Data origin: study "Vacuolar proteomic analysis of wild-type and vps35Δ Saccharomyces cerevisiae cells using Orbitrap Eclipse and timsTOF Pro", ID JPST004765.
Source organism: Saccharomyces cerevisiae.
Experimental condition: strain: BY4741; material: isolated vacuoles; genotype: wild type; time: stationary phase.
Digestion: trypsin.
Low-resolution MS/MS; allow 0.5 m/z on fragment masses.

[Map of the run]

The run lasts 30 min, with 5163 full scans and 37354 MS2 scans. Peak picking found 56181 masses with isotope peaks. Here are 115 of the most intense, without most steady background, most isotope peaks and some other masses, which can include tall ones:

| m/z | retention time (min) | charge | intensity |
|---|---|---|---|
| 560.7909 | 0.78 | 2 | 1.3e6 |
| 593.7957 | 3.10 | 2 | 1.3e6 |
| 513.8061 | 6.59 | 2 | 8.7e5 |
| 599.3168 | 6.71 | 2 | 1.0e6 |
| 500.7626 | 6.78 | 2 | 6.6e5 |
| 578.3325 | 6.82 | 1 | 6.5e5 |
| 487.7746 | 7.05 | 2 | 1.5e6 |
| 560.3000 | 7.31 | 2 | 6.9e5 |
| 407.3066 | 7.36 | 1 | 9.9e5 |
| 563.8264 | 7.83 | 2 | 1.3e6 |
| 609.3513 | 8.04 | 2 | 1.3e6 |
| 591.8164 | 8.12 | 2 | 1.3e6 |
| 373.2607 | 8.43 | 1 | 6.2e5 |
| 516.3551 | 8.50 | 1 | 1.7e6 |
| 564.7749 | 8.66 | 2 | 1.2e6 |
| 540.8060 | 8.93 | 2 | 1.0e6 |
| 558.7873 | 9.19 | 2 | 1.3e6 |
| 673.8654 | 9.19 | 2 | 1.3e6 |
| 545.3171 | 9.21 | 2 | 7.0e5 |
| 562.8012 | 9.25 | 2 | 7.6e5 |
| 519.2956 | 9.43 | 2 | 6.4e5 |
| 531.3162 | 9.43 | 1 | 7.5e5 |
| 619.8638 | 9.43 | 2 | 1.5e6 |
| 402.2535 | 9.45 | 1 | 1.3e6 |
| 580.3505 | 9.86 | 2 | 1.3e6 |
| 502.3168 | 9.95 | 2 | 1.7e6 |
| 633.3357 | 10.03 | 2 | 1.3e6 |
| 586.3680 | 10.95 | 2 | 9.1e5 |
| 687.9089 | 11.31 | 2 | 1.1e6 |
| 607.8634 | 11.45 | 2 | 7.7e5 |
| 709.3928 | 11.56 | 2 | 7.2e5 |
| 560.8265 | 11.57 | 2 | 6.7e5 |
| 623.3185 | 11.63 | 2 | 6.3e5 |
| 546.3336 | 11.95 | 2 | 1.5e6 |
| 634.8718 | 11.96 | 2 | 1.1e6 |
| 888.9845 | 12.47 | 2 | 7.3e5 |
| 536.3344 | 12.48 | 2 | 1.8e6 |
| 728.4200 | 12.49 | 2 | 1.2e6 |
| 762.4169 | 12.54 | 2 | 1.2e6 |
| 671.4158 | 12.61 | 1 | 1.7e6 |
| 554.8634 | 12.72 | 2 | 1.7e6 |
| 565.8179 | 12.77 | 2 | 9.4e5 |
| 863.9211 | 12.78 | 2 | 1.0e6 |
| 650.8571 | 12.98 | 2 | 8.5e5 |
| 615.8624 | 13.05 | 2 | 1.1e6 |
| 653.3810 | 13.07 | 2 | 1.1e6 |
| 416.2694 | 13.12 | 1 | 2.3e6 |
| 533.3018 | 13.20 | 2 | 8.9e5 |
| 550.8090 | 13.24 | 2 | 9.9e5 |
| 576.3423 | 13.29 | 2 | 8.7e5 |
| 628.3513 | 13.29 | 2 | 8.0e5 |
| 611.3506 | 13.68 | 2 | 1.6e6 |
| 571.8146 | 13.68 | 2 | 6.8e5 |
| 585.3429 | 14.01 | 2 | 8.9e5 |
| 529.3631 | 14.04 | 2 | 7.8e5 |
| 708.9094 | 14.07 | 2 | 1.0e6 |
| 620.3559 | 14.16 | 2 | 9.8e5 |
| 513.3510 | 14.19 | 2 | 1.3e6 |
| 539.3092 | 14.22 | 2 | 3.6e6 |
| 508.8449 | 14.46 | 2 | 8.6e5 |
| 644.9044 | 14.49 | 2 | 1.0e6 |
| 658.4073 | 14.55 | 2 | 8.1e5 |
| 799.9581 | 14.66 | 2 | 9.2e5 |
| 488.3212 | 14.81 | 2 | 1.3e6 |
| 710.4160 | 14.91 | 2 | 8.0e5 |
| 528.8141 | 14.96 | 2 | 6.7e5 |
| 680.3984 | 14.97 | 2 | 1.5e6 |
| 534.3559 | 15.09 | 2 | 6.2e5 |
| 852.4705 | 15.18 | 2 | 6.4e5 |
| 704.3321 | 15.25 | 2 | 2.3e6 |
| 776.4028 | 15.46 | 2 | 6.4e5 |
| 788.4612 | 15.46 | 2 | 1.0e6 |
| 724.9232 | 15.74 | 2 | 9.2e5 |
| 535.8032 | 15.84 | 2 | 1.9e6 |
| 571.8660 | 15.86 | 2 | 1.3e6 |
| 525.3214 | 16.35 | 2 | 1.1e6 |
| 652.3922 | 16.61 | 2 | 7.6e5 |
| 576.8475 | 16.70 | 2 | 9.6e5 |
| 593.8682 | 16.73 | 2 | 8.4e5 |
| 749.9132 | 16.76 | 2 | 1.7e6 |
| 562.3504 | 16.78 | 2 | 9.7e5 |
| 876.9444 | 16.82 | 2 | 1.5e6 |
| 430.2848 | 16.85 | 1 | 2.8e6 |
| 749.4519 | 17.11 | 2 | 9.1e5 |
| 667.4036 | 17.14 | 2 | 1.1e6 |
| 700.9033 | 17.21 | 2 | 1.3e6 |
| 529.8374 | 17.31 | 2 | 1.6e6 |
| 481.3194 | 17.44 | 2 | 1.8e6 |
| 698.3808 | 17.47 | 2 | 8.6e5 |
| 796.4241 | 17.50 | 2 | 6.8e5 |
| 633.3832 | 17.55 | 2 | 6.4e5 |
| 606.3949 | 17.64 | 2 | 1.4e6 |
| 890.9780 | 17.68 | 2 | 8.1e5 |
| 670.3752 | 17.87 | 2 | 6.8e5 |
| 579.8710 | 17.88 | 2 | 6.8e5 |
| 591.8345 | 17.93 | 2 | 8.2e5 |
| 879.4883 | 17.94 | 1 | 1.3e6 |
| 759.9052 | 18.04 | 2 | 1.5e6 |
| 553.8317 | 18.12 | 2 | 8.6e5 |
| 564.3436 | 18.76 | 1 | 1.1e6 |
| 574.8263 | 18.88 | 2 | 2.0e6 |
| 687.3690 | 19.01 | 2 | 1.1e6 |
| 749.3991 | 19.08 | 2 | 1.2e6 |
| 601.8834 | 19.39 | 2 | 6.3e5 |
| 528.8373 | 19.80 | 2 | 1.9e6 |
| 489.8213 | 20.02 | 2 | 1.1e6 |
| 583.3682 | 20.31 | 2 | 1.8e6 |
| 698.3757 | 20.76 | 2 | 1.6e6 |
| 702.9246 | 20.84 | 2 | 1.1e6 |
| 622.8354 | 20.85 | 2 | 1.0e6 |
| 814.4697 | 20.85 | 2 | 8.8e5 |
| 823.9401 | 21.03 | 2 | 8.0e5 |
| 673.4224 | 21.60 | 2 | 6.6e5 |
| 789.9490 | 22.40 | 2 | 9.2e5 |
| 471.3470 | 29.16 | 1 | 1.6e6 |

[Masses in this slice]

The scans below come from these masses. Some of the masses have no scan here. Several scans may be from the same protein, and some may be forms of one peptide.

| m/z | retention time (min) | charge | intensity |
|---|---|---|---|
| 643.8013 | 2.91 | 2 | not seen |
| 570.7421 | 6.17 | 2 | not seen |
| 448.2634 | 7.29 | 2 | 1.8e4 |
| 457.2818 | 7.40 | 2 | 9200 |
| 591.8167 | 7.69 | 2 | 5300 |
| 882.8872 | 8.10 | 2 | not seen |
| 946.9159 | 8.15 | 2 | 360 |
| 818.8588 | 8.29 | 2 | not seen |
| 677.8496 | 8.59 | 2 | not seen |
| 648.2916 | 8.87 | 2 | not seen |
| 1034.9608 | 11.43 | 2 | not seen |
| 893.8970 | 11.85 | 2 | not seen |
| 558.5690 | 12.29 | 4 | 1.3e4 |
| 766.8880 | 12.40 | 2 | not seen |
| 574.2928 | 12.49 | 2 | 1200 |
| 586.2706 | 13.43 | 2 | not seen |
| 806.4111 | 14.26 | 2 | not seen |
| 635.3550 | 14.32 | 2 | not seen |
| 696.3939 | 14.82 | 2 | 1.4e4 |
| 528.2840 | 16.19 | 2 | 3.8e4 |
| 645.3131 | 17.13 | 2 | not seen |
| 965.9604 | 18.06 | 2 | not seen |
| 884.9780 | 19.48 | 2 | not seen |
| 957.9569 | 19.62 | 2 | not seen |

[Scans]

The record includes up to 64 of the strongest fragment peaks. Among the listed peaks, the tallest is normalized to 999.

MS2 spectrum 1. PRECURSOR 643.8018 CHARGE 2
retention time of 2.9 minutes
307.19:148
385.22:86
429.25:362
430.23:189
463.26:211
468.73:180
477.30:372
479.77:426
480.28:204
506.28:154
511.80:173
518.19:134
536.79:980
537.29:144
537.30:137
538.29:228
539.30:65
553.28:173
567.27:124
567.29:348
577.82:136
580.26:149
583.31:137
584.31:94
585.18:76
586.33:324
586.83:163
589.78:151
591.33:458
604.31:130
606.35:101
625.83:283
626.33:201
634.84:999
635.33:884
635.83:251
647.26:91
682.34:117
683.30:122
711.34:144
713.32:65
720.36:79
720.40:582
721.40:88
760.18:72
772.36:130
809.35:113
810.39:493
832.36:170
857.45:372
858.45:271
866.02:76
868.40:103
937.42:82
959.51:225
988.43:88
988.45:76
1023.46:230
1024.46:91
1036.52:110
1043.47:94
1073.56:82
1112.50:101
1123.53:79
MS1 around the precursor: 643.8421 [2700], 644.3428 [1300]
Peptide candidates:
* DVNTHNEGSSVK	firm
Interpreted peaks: y8++ 429.25, b4 430.23, y5 477.30, y9++ 479.77, y10++ 536.79, b5 567.29, y11++ 586.33, y6 606.35, precursor-H2O++ 634.84, y7 720.40, y7 M+1 721.40, b7 810.39, y8 857.45, b9-NH3 937.42, b10-H2O 1023.46, a11 1112.50, b11-NH3 1123.53

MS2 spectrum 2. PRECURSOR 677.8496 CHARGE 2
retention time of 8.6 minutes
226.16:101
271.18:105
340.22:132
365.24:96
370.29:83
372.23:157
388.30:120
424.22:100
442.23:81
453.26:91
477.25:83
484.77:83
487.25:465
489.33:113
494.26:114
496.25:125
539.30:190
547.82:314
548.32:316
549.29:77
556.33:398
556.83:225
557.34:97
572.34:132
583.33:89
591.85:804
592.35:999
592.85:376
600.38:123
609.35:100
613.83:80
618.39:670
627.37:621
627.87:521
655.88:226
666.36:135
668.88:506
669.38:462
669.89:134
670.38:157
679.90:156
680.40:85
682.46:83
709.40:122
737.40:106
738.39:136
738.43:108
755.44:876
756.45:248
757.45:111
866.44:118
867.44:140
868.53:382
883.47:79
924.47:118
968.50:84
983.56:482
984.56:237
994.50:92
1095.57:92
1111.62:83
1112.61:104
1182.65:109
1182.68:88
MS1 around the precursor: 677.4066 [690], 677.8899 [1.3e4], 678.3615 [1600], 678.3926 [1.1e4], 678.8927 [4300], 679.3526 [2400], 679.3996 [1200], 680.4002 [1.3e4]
Peptide candidates:
* TAAQDIHETQLK	firm
Interpreted peaks: b3-H2O 226.16, y3-H2O 370.29, b4 372.23, y3 388.30, b5 487.25, y4 489.33, b10++ 548.32, y9++ 556.33, a6 572.34, b6-NH3 583.33, y10++ 591.85, b6 600.38, y5 618.39, y11++ 627.37, precursor-H2O++ 668.88, a7 709.40, b7 737.40, y6-NH3 738.39, y6 755.44, y6 M+1 756.45, b8 866.44, y7 868.53, y8 983.56, y8 M+1 984.56, b10 1095.57, y9 1111.62, y10 1182.65

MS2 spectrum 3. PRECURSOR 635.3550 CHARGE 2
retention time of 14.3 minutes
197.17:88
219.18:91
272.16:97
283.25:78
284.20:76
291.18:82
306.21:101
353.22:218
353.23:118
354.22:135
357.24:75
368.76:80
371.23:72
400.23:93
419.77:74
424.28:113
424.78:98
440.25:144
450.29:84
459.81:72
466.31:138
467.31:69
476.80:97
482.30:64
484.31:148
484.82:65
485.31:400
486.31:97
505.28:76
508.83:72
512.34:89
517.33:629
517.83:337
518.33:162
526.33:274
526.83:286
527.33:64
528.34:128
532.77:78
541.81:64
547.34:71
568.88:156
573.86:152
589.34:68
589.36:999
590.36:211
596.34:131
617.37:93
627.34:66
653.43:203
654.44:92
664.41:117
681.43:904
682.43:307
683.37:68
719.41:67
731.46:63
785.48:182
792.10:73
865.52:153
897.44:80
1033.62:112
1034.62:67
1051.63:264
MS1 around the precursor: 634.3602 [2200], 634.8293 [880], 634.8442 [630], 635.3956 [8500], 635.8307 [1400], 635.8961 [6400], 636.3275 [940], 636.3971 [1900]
Peptide candidates:
* IKNEPVPSVSIS	fair
Interpreted peaks: y2 219.18, y3 306.21, b4 485.31, b4 M+1 486.31, b10-H2O++ 517.33, b10++ 526.33, y6 589.36, y6 M+1 590.36, a6 653.43, b6-NH3 664.41, b6 681.43, b6 M+1 682.43, y8 785.48, b8 865.52, b10-H2O 1033.62, b10 1051.63

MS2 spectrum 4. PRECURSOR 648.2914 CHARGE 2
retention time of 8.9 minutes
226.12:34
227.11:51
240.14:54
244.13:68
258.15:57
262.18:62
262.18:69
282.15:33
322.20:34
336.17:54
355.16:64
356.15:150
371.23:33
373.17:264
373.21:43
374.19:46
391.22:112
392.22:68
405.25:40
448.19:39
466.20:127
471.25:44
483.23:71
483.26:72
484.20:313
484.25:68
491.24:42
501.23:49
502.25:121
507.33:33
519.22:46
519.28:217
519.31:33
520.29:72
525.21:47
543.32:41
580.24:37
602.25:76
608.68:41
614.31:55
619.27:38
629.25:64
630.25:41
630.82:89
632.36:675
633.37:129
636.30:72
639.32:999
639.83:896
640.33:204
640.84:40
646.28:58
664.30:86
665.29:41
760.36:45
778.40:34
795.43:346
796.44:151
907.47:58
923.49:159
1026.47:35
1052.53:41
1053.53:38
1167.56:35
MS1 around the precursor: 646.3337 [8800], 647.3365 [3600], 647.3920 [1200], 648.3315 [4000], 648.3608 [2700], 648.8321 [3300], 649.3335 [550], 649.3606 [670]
Peptide candidates:
* QDEQYLQEDK	firm
Interpreted peaks: b2-H2O 226.12, b2-NH3 227.11, y2 262.18, b3-H2O 355.16, b3-NH3 356.15, b3 373.17, y3 391.22, b4-H2O 483.26, b4-NH3 484.20, y4-NH3 502.25, y4 519.28, y5-H2O 614.31, y5 632.36, y5 M+1 633.37, a5 636.30, precursor-H2O++ 639.32, b5-H2O 646.28, b5 664.30, b5 M+1 665.29, b6-NH3 760.36, y6-NH3 778.40, y6 795.43, y6 M+1 796.44, y7 923.49, y8 1052.53, y9 1167.56

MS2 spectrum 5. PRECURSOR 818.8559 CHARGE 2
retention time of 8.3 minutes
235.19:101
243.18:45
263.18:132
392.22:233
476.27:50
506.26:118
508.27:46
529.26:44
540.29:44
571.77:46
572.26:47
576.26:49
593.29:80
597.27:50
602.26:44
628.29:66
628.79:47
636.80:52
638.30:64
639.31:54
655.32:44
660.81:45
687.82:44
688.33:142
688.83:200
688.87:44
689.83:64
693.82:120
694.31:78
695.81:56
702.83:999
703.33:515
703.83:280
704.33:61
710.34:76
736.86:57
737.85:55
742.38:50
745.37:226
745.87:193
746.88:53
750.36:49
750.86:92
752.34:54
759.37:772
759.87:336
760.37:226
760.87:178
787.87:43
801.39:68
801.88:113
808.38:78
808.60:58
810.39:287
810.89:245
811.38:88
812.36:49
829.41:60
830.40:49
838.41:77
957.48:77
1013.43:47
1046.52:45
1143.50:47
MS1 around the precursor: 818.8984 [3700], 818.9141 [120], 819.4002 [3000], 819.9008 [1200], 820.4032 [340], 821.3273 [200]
Peptide candidates:
* YVENSSQSHENEIT	firm
Interpreted peaks: a2 235.19, b2 263.18, b3 392.22, y4 476.27, b4 506.26, b5-NH3 576.26, b5 593.29, y12++ 687.82, b12++ 702.83, y6 742.38, b13++ 759.37, b7 808.38, y7 829.41, y8 957.48, b10-H2O 1143.50

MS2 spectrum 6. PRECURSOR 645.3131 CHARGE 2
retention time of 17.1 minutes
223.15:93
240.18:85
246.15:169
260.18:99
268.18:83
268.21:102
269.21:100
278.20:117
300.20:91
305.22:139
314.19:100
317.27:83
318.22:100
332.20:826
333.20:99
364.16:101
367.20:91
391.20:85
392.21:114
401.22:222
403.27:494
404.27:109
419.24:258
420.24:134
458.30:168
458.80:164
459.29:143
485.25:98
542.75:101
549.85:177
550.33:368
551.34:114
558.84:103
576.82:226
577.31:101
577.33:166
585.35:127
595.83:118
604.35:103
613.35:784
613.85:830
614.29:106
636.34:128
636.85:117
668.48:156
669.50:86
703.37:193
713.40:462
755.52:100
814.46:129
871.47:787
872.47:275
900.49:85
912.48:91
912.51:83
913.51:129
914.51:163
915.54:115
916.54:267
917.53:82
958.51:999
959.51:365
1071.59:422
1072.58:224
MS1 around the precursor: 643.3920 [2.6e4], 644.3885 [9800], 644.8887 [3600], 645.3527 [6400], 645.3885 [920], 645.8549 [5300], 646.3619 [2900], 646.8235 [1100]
Peptide candidates:
* M(ox)ALSGTYFLDR	firm
Interpreted peaks: b3-H2O 314.19, b3 332.20, a4 391.20, b4-H2O 401.22, y3 403.27, y3 M+1 404.27, b4 419.24, b5-H2O 458.30, y4 550.33, y4 M+1 551.34, b6 577.33, precursor-H2O++ 636.34, y5 713.40, y6 814.46, y7 871.47, y7 M+1 872.47, y8 958.51, y8 M+1 959.51, y9 1071.59, y9 M+1 1072.58

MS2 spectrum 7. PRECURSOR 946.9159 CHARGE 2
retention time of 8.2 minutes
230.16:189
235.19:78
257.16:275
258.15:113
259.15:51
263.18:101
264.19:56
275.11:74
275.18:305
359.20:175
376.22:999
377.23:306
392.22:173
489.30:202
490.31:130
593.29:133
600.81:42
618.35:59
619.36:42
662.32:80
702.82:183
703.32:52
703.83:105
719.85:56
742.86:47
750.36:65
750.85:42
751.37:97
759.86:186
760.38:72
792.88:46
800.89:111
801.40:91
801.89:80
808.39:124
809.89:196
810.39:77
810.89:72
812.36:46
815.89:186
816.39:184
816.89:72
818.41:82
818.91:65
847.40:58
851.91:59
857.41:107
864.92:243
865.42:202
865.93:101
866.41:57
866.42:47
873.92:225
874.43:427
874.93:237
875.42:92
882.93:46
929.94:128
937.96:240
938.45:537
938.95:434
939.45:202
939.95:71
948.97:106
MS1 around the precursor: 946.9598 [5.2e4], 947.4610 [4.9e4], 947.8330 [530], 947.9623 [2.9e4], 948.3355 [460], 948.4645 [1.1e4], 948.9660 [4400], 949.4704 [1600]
Against scan 5, this peptide measures about 256.12 Da heavier. The peaks in common include that scan's b2, b3, b5, b7 and b12++. Shifted by that mass, divided by the ion's charge: scan 5's y12++ to 815.89 (y14++ here).
Peptide candidates:
* YVENSSQSHENEITQQ	firm
Interpreted peaks: a2 235.19, y2-H2O 257.16, b2 263.18, y2 275.18, y3-NH3 359.20, y3 376.22, y3 M+1 377.23, b3 392.22, y4 489.30, b5 593.29, y5 618.35, b6-H2O 662.32, b12++ 702.82, y13++ 751.37, b7 808.39, b14++ 809.89, y14++ 815.89, b15++ 873.92, precursor-H2O++ 937.96

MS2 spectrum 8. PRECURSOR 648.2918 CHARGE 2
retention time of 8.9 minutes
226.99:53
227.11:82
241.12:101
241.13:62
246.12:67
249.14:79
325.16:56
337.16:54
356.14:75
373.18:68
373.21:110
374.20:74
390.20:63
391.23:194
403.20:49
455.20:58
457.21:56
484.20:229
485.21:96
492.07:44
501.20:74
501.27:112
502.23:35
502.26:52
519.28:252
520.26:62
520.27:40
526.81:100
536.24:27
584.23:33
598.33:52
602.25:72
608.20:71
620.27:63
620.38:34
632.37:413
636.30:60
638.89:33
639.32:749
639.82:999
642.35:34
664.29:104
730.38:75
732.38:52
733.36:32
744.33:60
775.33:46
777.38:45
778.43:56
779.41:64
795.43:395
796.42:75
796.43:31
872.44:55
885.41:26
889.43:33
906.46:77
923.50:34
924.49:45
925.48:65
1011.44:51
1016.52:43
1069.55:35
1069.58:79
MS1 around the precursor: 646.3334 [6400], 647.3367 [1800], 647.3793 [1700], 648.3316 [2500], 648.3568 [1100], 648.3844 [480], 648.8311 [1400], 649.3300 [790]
The same precursor as scan 4 and at about the same time. Shared peaks include that scan's b3, b5, y3, y4, y5, y6 and y7.
Peptide candidates:
* QDEQYLQEDK	firm
Interpreted peaks: b2-NH3 227.11, b3-NH3 356.14, b3 373.21, y3 391.23, b4-NH3 484.20, b4-NH3 M+1 485.21, b4 501.27, y4 519.28, y4 M+1 520.26, y8++ 526.81, y5 632.37, a5 636.30, precursor-H2O++ 639.32, b5 664.29, y6-NH3 778.43, y6 795.43, y6 M+1 796.42, y7-NH3 906.46, y7 923.50, b8-H2O 1016.52

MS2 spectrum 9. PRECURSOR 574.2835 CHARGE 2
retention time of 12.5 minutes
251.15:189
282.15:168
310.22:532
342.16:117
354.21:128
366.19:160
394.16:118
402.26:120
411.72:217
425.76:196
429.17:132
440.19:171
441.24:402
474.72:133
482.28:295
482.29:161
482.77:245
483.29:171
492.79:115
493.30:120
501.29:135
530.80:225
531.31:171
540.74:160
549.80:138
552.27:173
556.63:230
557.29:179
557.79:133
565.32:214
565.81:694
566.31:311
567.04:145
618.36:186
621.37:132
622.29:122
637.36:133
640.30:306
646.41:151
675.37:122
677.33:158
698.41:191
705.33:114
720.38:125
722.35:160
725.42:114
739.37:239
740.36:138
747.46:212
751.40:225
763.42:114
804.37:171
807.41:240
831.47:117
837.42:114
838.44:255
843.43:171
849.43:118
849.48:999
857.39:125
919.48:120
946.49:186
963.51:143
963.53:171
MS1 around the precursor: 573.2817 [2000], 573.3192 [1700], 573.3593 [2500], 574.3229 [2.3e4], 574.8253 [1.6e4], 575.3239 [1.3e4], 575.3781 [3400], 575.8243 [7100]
Peptide candidates:
* SPNPDEVVKY	firm
Interpreted peaks: b3-NH3 282.15, y2 310.22, y8++ 482.28, y9++ 530.80, precursor-H2O++ 565.32, y5 637.36, b6 640.30, b7-NH3 722.35, b7 739.37, b7 M+1 740.36, y7-H2O 831.47, b8 838.44, y7 849.48, y8-NH3 946.49, y8 963.53

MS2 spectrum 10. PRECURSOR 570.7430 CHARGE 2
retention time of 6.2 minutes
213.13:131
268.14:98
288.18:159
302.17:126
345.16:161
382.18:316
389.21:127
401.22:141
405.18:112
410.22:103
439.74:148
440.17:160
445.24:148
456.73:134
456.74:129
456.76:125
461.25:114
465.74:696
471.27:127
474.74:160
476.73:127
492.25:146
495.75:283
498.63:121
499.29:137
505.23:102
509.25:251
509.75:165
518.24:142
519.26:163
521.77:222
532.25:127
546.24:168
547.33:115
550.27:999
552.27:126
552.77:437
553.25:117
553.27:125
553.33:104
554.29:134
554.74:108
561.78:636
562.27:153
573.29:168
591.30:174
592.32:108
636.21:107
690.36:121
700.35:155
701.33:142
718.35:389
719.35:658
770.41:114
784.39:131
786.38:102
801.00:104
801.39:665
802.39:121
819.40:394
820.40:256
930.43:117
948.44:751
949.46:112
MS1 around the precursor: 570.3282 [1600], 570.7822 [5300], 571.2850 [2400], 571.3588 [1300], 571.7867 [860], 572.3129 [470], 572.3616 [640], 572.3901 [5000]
Peptide candidates:
* EDHPAPATESS	firm
Interpreted peaks: b3 382.18, y4-H2O 405.18, b4-H2O 461.25, b5-H2O 532.25, b5 550.27, precursor-H2O++ 561.78, y6-H2O 573.29, y6 591.30, b7-H2O 700.35, b7 718.35, b8-H2O 801.39, b8-H2O M+1 802.39, b8 819.40, b8 M+1 820.40, b9-H2O 930.43, b9 948.44, b9 M+1 949.46

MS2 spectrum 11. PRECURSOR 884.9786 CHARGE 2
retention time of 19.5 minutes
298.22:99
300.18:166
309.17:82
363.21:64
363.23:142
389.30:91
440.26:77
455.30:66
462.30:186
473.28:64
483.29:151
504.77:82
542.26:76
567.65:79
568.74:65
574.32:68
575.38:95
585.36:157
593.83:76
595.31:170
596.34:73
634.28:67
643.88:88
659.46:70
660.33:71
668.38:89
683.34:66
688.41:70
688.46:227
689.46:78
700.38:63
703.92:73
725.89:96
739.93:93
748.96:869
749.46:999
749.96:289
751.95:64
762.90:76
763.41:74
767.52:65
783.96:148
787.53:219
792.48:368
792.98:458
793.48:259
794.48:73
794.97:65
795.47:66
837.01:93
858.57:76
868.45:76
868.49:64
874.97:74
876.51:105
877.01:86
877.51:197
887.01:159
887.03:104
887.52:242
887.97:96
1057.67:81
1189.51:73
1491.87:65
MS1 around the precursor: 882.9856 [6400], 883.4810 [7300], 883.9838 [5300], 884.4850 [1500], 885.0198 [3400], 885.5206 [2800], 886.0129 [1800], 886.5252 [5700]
Peptide candidates:
* NASPINDGAAAVILVSEK	firm
Interpreted peaks: y3 363.23, a5 455.30, y4 462.30, b5 483.29, y5 575.38, y13++ 643.88, y6 688.46, y6 M+1 689.46, y14++ 700.38, y15-H2O++ 739.93, y15++ 748.96, y7 787.53, y16++ 792.48, y8 858.57, y11 1057.67

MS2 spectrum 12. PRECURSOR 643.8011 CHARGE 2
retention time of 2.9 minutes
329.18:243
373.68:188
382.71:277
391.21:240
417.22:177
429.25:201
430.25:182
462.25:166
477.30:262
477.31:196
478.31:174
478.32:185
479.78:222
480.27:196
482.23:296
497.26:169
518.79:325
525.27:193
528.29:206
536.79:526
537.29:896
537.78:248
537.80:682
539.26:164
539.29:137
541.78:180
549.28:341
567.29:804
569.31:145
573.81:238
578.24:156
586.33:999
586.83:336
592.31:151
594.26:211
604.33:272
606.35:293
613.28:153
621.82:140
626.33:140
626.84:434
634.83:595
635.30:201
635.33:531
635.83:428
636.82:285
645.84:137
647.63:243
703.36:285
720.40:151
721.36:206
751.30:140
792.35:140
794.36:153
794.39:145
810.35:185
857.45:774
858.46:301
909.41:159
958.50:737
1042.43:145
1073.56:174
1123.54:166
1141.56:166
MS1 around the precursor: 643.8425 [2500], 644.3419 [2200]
The same precursor as scan 1 and at about the same time. The peaks in common include scan 1's y5, y6, y7, y8, y8++, y9++, y10++ and y11++.
Peptide candidates:
* DVNTHNEGSSVK	firm
Interpreted peaks: b3 329.18, y8++ 429.25, b4 430.25, y5 477.30, y9++ 479.78, y10++ 536.79, a5 539.26, b5-H2O 549.28, b5 567.29, y11++ 586.33, y6 606.35, precursor-H2O++ 634.83, y7-NH3 703.36, y7 720.40, b7-H2O 792.35, b7 810.35, y8 857.45, y8 M+1 858.46, y9 958.50, b11-NH3 1123.54

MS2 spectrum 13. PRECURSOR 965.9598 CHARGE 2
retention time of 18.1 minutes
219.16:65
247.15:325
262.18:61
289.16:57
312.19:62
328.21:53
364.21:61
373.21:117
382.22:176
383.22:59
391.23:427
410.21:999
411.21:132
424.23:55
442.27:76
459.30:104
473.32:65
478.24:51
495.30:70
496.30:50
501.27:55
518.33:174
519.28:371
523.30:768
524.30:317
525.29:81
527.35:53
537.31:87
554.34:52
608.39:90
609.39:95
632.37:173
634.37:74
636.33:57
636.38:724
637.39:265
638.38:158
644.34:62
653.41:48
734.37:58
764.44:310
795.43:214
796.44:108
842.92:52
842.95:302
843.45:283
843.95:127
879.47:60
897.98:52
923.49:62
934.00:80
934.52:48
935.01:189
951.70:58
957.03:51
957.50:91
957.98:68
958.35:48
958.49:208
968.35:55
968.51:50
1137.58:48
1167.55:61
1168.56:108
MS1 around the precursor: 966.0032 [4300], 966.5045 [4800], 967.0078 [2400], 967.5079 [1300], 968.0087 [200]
Against scan 8, the neutral mass is about 635.34 Da heavier. Recurring here: that scan's y3, y4, y5, y6 and y7.
Peptide candidates:
* M(ox)VYLLQDEQYLQEDK	firm
Interpreted peaks: a2 219.16, b2 247.15, y2 262.18, y3-H2O 373.21, a3 382.22, y3 391.23, b3 410.21, b3 M+1 411.21, a4 495.30, y4-H2O 501.27, y4 519.28, b4 523.30, b4 M+1 524.30, a5 608.39, y5 632.37, b5 636.38, b5 M+1 637.39, b6 764.44, y6 795.43, y6 M+1 796.44, y13++ 842.95, b7 879.47, y7 923.49, precursor-H2O++ 957.03, y9 1167.55

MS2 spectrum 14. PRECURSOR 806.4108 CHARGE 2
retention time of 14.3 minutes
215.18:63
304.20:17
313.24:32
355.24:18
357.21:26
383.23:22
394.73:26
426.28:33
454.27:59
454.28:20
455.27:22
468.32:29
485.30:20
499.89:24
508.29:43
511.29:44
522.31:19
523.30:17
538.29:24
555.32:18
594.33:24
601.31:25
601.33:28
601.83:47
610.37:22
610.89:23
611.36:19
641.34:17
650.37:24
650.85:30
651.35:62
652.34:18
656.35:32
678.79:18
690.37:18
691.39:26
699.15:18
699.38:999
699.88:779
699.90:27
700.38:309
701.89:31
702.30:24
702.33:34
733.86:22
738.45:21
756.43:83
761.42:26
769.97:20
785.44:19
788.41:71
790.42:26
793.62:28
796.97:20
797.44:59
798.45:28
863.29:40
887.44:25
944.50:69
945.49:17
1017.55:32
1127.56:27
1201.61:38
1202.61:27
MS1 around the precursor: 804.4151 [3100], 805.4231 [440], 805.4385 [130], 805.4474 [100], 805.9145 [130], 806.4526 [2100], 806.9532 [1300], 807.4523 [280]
Peptide candidates:
* TLPVGEAGVHEAFER	firm
Interpreted peaks: b2 215.18, y2 304.20, a4 383.23, b5 468.32, y9++ 508.29, y4 522.31, y11++ 601.33, b7-H2O 650.37, y12++ 650.85, y5 651.35, y5 M+1 652.34, y13++ 699.38, y6 788.41, precursor-H2O++ 797.44, y7 887.44, y8 944.50, y8 M+1 945.49, y10-NH3 1127.56, y11 1201.61, y11 M+1 1202.61

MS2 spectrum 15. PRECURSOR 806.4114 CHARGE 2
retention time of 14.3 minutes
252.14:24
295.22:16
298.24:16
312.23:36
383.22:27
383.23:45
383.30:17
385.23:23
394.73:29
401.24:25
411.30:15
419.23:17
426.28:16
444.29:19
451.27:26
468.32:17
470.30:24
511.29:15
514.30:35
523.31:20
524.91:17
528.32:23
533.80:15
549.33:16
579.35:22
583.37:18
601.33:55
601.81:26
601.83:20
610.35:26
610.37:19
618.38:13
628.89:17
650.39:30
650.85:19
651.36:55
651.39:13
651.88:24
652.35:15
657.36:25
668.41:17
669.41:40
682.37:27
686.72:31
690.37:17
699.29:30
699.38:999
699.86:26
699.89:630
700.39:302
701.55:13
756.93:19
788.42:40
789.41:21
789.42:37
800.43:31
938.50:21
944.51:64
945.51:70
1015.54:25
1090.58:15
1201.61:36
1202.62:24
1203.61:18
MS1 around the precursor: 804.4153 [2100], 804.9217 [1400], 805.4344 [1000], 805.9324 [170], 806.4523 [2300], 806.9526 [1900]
Same precursor as scan 14 and at about the same time. The peaks in common include that scan's y5, y6, y8, y11, y11++ and y13++.
Peptide candidates:
* TLPVGEAGVHEAFER	firm
Interpreted peaks: b3 312.23, a4 383.23, y3 451.27, b6-H2O 579.35, y11++ 601.33, b7-H2O 650.39, y5 651.36, b7 668.41, y13++ 699.38, y6 788.42, y6 M+1 789.41, y8 944.51, y9 1015.54, b11 1090.58, y11 1201.61, y11 M+1 1202.62

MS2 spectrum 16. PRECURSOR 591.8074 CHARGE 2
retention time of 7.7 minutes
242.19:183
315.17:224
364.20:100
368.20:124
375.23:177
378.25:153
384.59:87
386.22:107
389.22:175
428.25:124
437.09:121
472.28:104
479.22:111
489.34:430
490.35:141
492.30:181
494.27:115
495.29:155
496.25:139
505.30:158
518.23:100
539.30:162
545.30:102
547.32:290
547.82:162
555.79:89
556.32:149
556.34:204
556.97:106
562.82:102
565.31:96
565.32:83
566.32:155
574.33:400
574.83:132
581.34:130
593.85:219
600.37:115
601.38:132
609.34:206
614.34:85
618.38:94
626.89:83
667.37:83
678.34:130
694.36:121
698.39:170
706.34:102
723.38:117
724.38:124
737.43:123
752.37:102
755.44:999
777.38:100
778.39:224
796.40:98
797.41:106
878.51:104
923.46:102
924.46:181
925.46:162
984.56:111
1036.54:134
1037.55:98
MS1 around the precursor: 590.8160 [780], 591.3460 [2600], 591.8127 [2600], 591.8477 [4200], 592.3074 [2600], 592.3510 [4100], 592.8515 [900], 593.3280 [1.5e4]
Compared with scan 2, the neutral mass is about 172.08 Da lighter. The peaks in common include that scan's y4, y5, y6 and y9++. Shifted by that mass: scan 2's b5 to 315.17 (b3 here), b6 to 428.25 (b4 here), b7 to 565.31 (b5 here), b8 to 694.36 (b6 here), b10 to 923.46 (b8 here).
Peptide candidates:
* AQDIHETQLK	firm
Interpreted peaks: y2-H2O 242.19, b3 315.17, y6++ 378.25, b4 428.25, y4-NH3 472.28, y4 489.34, y4 M+1 490.35, y8++ 492.30, y9++ 556.34, b5 565.31, y5 618.38, b6 694.36, y6 755.44, b7-H2O 777.38, b7-NH3 778.39, b8 923.46, b9 1036.54, b9 M+1 1037.55

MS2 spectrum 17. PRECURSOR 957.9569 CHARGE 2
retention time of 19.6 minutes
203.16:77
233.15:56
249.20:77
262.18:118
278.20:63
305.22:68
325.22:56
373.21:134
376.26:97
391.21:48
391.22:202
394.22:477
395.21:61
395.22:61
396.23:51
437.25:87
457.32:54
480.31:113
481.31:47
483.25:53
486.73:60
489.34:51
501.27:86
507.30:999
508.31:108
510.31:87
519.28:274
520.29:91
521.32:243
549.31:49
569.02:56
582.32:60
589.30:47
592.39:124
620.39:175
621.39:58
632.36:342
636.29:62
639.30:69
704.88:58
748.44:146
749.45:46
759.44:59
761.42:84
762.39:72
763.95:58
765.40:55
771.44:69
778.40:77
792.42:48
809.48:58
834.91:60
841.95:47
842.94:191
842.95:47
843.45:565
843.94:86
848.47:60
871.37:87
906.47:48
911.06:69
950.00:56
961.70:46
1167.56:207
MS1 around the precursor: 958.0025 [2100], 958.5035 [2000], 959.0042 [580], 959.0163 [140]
Compared with scan 13, the neutral mass is about 16.01 Da lighter. Recurring here: that scan's y2, y3, y4, y5, y9 and y13++. Moved by the same mass: scan 13's b3 to 394.22, b4 to 507.30, b5 to 620.39, b6 to 748.44.
Peptide candidates:
* MVYLLQDEQYLQEDK	firm
Interpreted peaks: a2 203.16, y2 262.18, y3-H2O 373.21, b3-H2O 376.26, y3 391.22, b3 394.22, b3 M+1 395.21, b4-H2O 489.34, y4-H2O 501.27, b4 507.30, b4 M+1 508.31, y4 519.28, y4 M+1 520.29, a5 592.39, b5 620.39, b5 M+1 621.39, y5 632.36, y11++ 704.88, b6 748.44, b6 M+1 749.45, y12++ 761.42, y6-NH3 778.40, y13++ 842.94, y7-NH3 906.47, y9 1167.56

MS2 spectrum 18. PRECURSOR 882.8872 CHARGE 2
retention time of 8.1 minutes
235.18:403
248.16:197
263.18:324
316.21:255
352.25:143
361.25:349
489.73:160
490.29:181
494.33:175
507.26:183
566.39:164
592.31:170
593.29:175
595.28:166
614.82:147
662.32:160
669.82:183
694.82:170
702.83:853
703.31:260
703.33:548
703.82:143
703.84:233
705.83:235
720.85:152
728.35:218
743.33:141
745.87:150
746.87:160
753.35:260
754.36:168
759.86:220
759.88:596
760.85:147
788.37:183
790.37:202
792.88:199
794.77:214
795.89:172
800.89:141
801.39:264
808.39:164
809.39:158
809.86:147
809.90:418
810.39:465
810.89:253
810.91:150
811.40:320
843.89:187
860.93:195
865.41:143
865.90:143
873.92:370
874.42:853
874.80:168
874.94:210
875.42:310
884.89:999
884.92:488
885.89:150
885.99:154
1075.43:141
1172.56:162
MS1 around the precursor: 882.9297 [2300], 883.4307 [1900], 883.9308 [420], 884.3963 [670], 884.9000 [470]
Compared with scan 7, the neutral mass is about 128.06 Da lighter. Shared peaks include that scan's b2, b5, b7, b12++ and b14++. Shifted by that mass: that scan's y3 to 248.16 (y2 here), y4 to 361.25 (y3 here), y5 to 490.29 (y4 here).
Peptide candidates:
* YVENSSQSHENEITQ	firm
Interpreted peaks: a2 235.18, y2 248.16, b2 263.18, y3 361.25, y4 490.29, b5 593.29, b6-H2O 662.32, b12++ 702.83, b7-H2O 790.37, b7 808.39, b14++ 809.90, precursor-H2O++ 873.92, y10 1172.56

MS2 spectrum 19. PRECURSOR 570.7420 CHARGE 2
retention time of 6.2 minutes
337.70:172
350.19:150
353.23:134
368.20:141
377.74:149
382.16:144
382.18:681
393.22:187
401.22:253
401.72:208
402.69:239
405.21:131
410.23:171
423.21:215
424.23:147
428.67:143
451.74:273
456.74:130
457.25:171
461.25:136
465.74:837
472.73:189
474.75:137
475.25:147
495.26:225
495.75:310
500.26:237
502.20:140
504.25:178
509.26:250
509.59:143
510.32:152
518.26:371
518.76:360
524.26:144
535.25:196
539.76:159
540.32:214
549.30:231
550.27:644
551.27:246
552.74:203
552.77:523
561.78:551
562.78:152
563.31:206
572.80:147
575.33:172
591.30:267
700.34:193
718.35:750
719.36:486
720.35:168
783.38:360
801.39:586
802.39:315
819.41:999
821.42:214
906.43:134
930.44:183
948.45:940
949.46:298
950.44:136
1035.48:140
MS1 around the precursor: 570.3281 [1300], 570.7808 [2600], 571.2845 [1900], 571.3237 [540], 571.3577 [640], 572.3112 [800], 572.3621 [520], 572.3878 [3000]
The same precursor as scan 10 and at about the same time. Shared peaks include scan 10's b3, b5, b7, b8, b9 and y6.
Peptide candidates:
* EDHPAPATESS	firm
Interpreted peaks: b3 382.18, y4-H2O 405.21, y4 423.21, b4-H2O 461.25, b10++ 518.26, b5 550.27, b5 M+1 551.27, precursor-H2O++ 561.78, y6 591.30, b7-H2O 700.34, b7 718.35, b8-H2O 801.39, b8-H2O M+1 802.39, b8 819.41, b9-H2O 930.44, b9 948.45, b9 M+1 949.46, b10 1035.48

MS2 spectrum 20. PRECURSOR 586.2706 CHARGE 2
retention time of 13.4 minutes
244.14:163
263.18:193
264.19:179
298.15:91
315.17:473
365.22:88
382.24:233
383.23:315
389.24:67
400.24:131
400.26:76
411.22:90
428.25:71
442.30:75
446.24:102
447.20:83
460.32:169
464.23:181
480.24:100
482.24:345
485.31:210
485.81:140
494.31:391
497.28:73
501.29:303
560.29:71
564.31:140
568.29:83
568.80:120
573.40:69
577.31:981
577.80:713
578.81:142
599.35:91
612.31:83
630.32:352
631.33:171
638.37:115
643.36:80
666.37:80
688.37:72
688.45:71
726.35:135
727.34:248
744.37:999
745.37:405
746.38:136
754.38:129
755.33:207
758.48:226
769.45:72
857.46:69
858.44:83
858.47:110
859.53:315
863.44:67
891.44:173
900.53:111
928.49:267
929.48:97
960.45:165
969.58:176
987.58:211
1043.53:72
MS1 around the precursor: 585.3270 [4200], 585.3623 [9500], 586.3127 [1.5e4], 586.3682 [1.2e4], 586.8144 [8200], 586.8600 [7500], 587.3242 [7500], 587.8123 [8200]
Peptide candidates:
* QDAINETHPF	firm
Interpreted peaks: b2 244.14, y2 263.18, b3-NH3 298.15, b3 315.17, y3-H2O 382.24, y3 400.24, b4-NH3 411.22, b4 428.25, y4 501.29, precursor-H2O++ 577.31, y5-H2O 612.31, y5 630.32, y5 M+1 631.33, a6 643.36, y6-H2O 726.35, y6-NH3 727.34, y6 744.37, y6 M+1 745.37, b7-H2O 754.38, b7-NH3 755.33, y7 857.46, b8-H2O 891.44, y8 928.49, y8 M+1 929.48, y9 1043.53

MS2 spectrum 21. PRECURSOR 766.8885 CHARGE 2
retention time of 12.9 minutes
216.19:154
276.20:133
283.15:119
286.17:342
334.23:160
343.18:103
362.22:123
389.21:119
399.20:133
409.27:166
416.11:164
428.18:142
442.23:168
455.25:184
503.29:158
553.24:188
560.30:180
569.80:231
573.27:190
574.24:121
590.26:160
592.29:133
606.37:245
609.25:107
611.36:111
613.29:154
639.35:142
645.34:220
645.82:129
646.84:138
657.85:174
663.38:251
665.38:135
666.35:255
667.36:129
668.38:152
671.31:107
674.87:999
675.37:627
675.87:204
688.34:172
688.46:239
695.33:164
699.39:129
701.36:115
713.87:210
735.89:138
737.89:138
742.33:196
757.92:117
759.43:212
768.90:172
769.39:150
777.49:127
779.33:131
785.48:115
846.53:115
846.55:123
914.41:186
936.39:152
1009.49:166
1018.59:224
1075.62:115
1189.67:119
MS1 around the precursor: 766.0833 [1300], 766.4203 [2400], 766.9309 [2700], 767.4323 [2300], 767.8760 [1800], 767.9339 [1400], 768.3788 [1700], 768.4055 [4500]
Peptide candidates:
* AIC(cam)NGGGGASSIVIEK	fair
Interpreted peaks: y2 276.20, y3 389.21, b4-NH3 442.23, b6 573.27, b7-NH3 613.29, y14++ 674.87, y6 688.46, precursor-H2O++ 757.92, y8 846.55, b11-H2O 914.41

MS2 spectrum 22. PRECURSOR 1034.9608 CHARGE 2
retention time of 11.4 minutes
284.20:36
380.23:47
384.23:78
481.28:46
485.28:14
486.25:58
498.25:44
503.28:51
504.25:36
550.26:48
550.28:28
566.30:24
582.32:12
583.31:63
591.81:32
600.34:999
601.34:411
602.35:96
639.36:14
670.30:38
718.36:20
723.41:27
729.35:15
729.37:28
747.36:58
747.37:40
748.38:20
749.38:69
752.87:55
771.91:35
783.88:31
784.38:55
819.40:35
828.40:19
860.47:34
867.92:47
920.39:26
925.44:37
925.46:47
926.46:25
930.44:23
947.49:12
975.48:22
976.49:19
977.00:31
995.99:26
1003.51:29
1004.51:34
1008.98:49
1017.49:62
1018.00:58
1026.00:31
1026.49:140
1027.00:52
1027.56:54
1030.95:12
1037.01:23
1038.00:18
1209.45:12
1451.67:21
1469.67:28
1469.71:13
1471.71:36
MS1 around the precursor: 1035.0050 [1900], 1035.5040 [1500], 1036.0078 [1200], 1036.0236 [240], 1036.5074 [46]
Against scan 10, the neutral mass is about 928.44 Da heavier. The peaks in common include that scan's b5, b7 and b8.
Peptide candidates:
* EDHPAPATESSSLM(ox)PPANTT	firm
Interpreted peaks: y5-H2O 485.28, y5-NH3 486.25, y5 503.28, b5 550.26, y6-H2O 582.32, y6-NH3 583.31, y6 600.34, y6 M+1 601.34, b7 718.36, y7-H2O 729.37, y7 747.36, b8 819.40, y8 860.47, a9 920.39, y9 947.49, precursor-H2O++ 1026.00, b12 1209.45, b14-H2O 1451.67, b14 1469.67

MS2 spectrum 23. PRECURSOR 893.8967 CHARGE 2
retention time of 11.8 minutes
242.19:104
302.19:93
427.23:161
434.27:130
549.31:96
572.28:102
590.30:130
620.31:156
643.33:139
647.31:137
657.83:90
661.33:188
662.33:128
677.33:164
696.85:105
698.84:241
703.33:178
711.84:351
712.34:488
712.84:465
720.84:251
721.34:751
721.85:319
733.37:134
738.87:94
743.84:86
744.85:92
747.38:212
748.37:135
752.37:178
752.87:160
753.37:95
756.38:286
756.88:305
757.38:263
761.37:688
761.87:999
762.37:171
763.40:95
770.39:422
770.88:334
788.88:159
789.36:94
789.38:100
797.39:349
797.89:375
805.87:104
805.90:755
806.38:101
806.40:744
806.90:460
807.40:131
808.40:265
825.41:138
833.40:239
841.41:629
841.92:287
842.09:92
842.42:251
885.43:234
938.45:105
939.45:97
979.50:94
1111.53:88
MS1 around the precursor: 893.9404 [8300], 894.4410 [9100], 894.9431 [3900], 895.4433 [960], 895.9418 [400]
Peptide candidates:
* THSTYAFESNTNSVAAS	firm
Interpreted peaks: b4 427.23, y5 434.27, b5-H2O 572.28, b5 590.30, b6-H2O 643.33, b6 661.33, b14++ 770.39, b15++ 805.90, b7 808.40, y9-NH3 833.40, b16++ 841.41, y10 979.50

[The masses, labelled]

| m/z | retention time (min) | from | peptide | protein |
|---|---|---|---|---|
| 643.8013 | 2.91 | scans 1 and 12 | DVNTHNEGSSVK | SLC1 |
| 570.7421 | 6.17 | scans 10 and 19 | EDHPAPATESS | VNX1 |
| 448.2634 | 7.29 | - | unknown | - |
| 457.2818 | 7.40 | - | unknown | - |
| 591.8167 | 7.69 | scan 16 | AQDIHETQLK | VNX1 |
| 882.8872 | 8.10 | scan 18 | YVENSSQSHENEITQ | VNX1 |
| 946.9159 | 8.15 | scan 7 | YVENSSQSHENEITQQ | VNX1 |
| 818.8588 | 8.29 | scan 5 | YVENSSQSHENEIT | VNX1 |
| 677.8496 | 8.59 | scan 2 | TAAQDIHETQLK | VNX1 |
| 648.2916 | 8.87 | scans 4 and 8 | QDEQYLQEDK | VNX1 |
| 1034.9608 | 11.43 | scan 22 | EDHPAPATESSSLM(ox)PPANTT | VNX1 |
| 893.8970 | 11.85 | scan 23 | THSTYAFESNTNSVAAS | UGP1 |
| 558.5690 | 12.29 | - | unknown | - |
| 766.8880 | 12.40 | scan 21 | AIC(cam)NGGGGASSIVIEK (uncertain) | ERG10, if the peptide is right |
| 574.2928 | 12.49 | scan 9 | SPNPDEVVKY | UGP1 |
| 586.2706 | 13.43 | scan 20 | QDAINETHPF | VNX1 |
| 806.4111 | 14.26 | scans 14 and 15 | TLPVGEAGVHEAFER | ADH6 |
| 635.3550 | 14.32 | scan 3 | IKNEPVPSVSIS (uncertain) | SLC1, if the peptide is right |
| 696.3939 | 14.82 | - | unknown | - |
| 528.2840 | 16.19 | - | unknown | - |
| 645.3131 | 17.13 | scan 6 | M(ox)ALSGTYFLDR | SLC1 |
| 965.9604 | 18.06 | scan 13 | M(ox)VYLLQDEQYLQEDK | VNX1 |
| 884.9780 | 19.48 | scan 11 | NASPINDGAAAVILVSEK | ERG10 |
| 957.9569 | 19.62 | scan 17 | MVYLLQDEQYLQEDK | VNX1 |

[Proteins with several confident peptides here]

- Scans 1, 6 and 12: 2 peptides of 1-acyl-sn-glycerol-3-phosphate acyltransferase (SLC1, P33333). These scans cover residues 117-127 and 289-300 of its 303 residues. Scan 3 may belong here too.
- Scans 2, 4, 5, 7, 8, 10, 13, 16, 17, 18, 19, 20 and 22: 10 peptides of Low affinity vacuolar monovalent cation/H(+) antiporter (VNX1, P42839). These scans cover residues 192-201, 220-231, 297-311, 344-363 and 453-468 of its 908 residues.
- Scans 9 and 23: 2 peptides of UTP--glucose-1-phosphate uridylyltransferase (UGP1, P32861). These scans cover residues 9-25 and 79-88 of its 499 residues.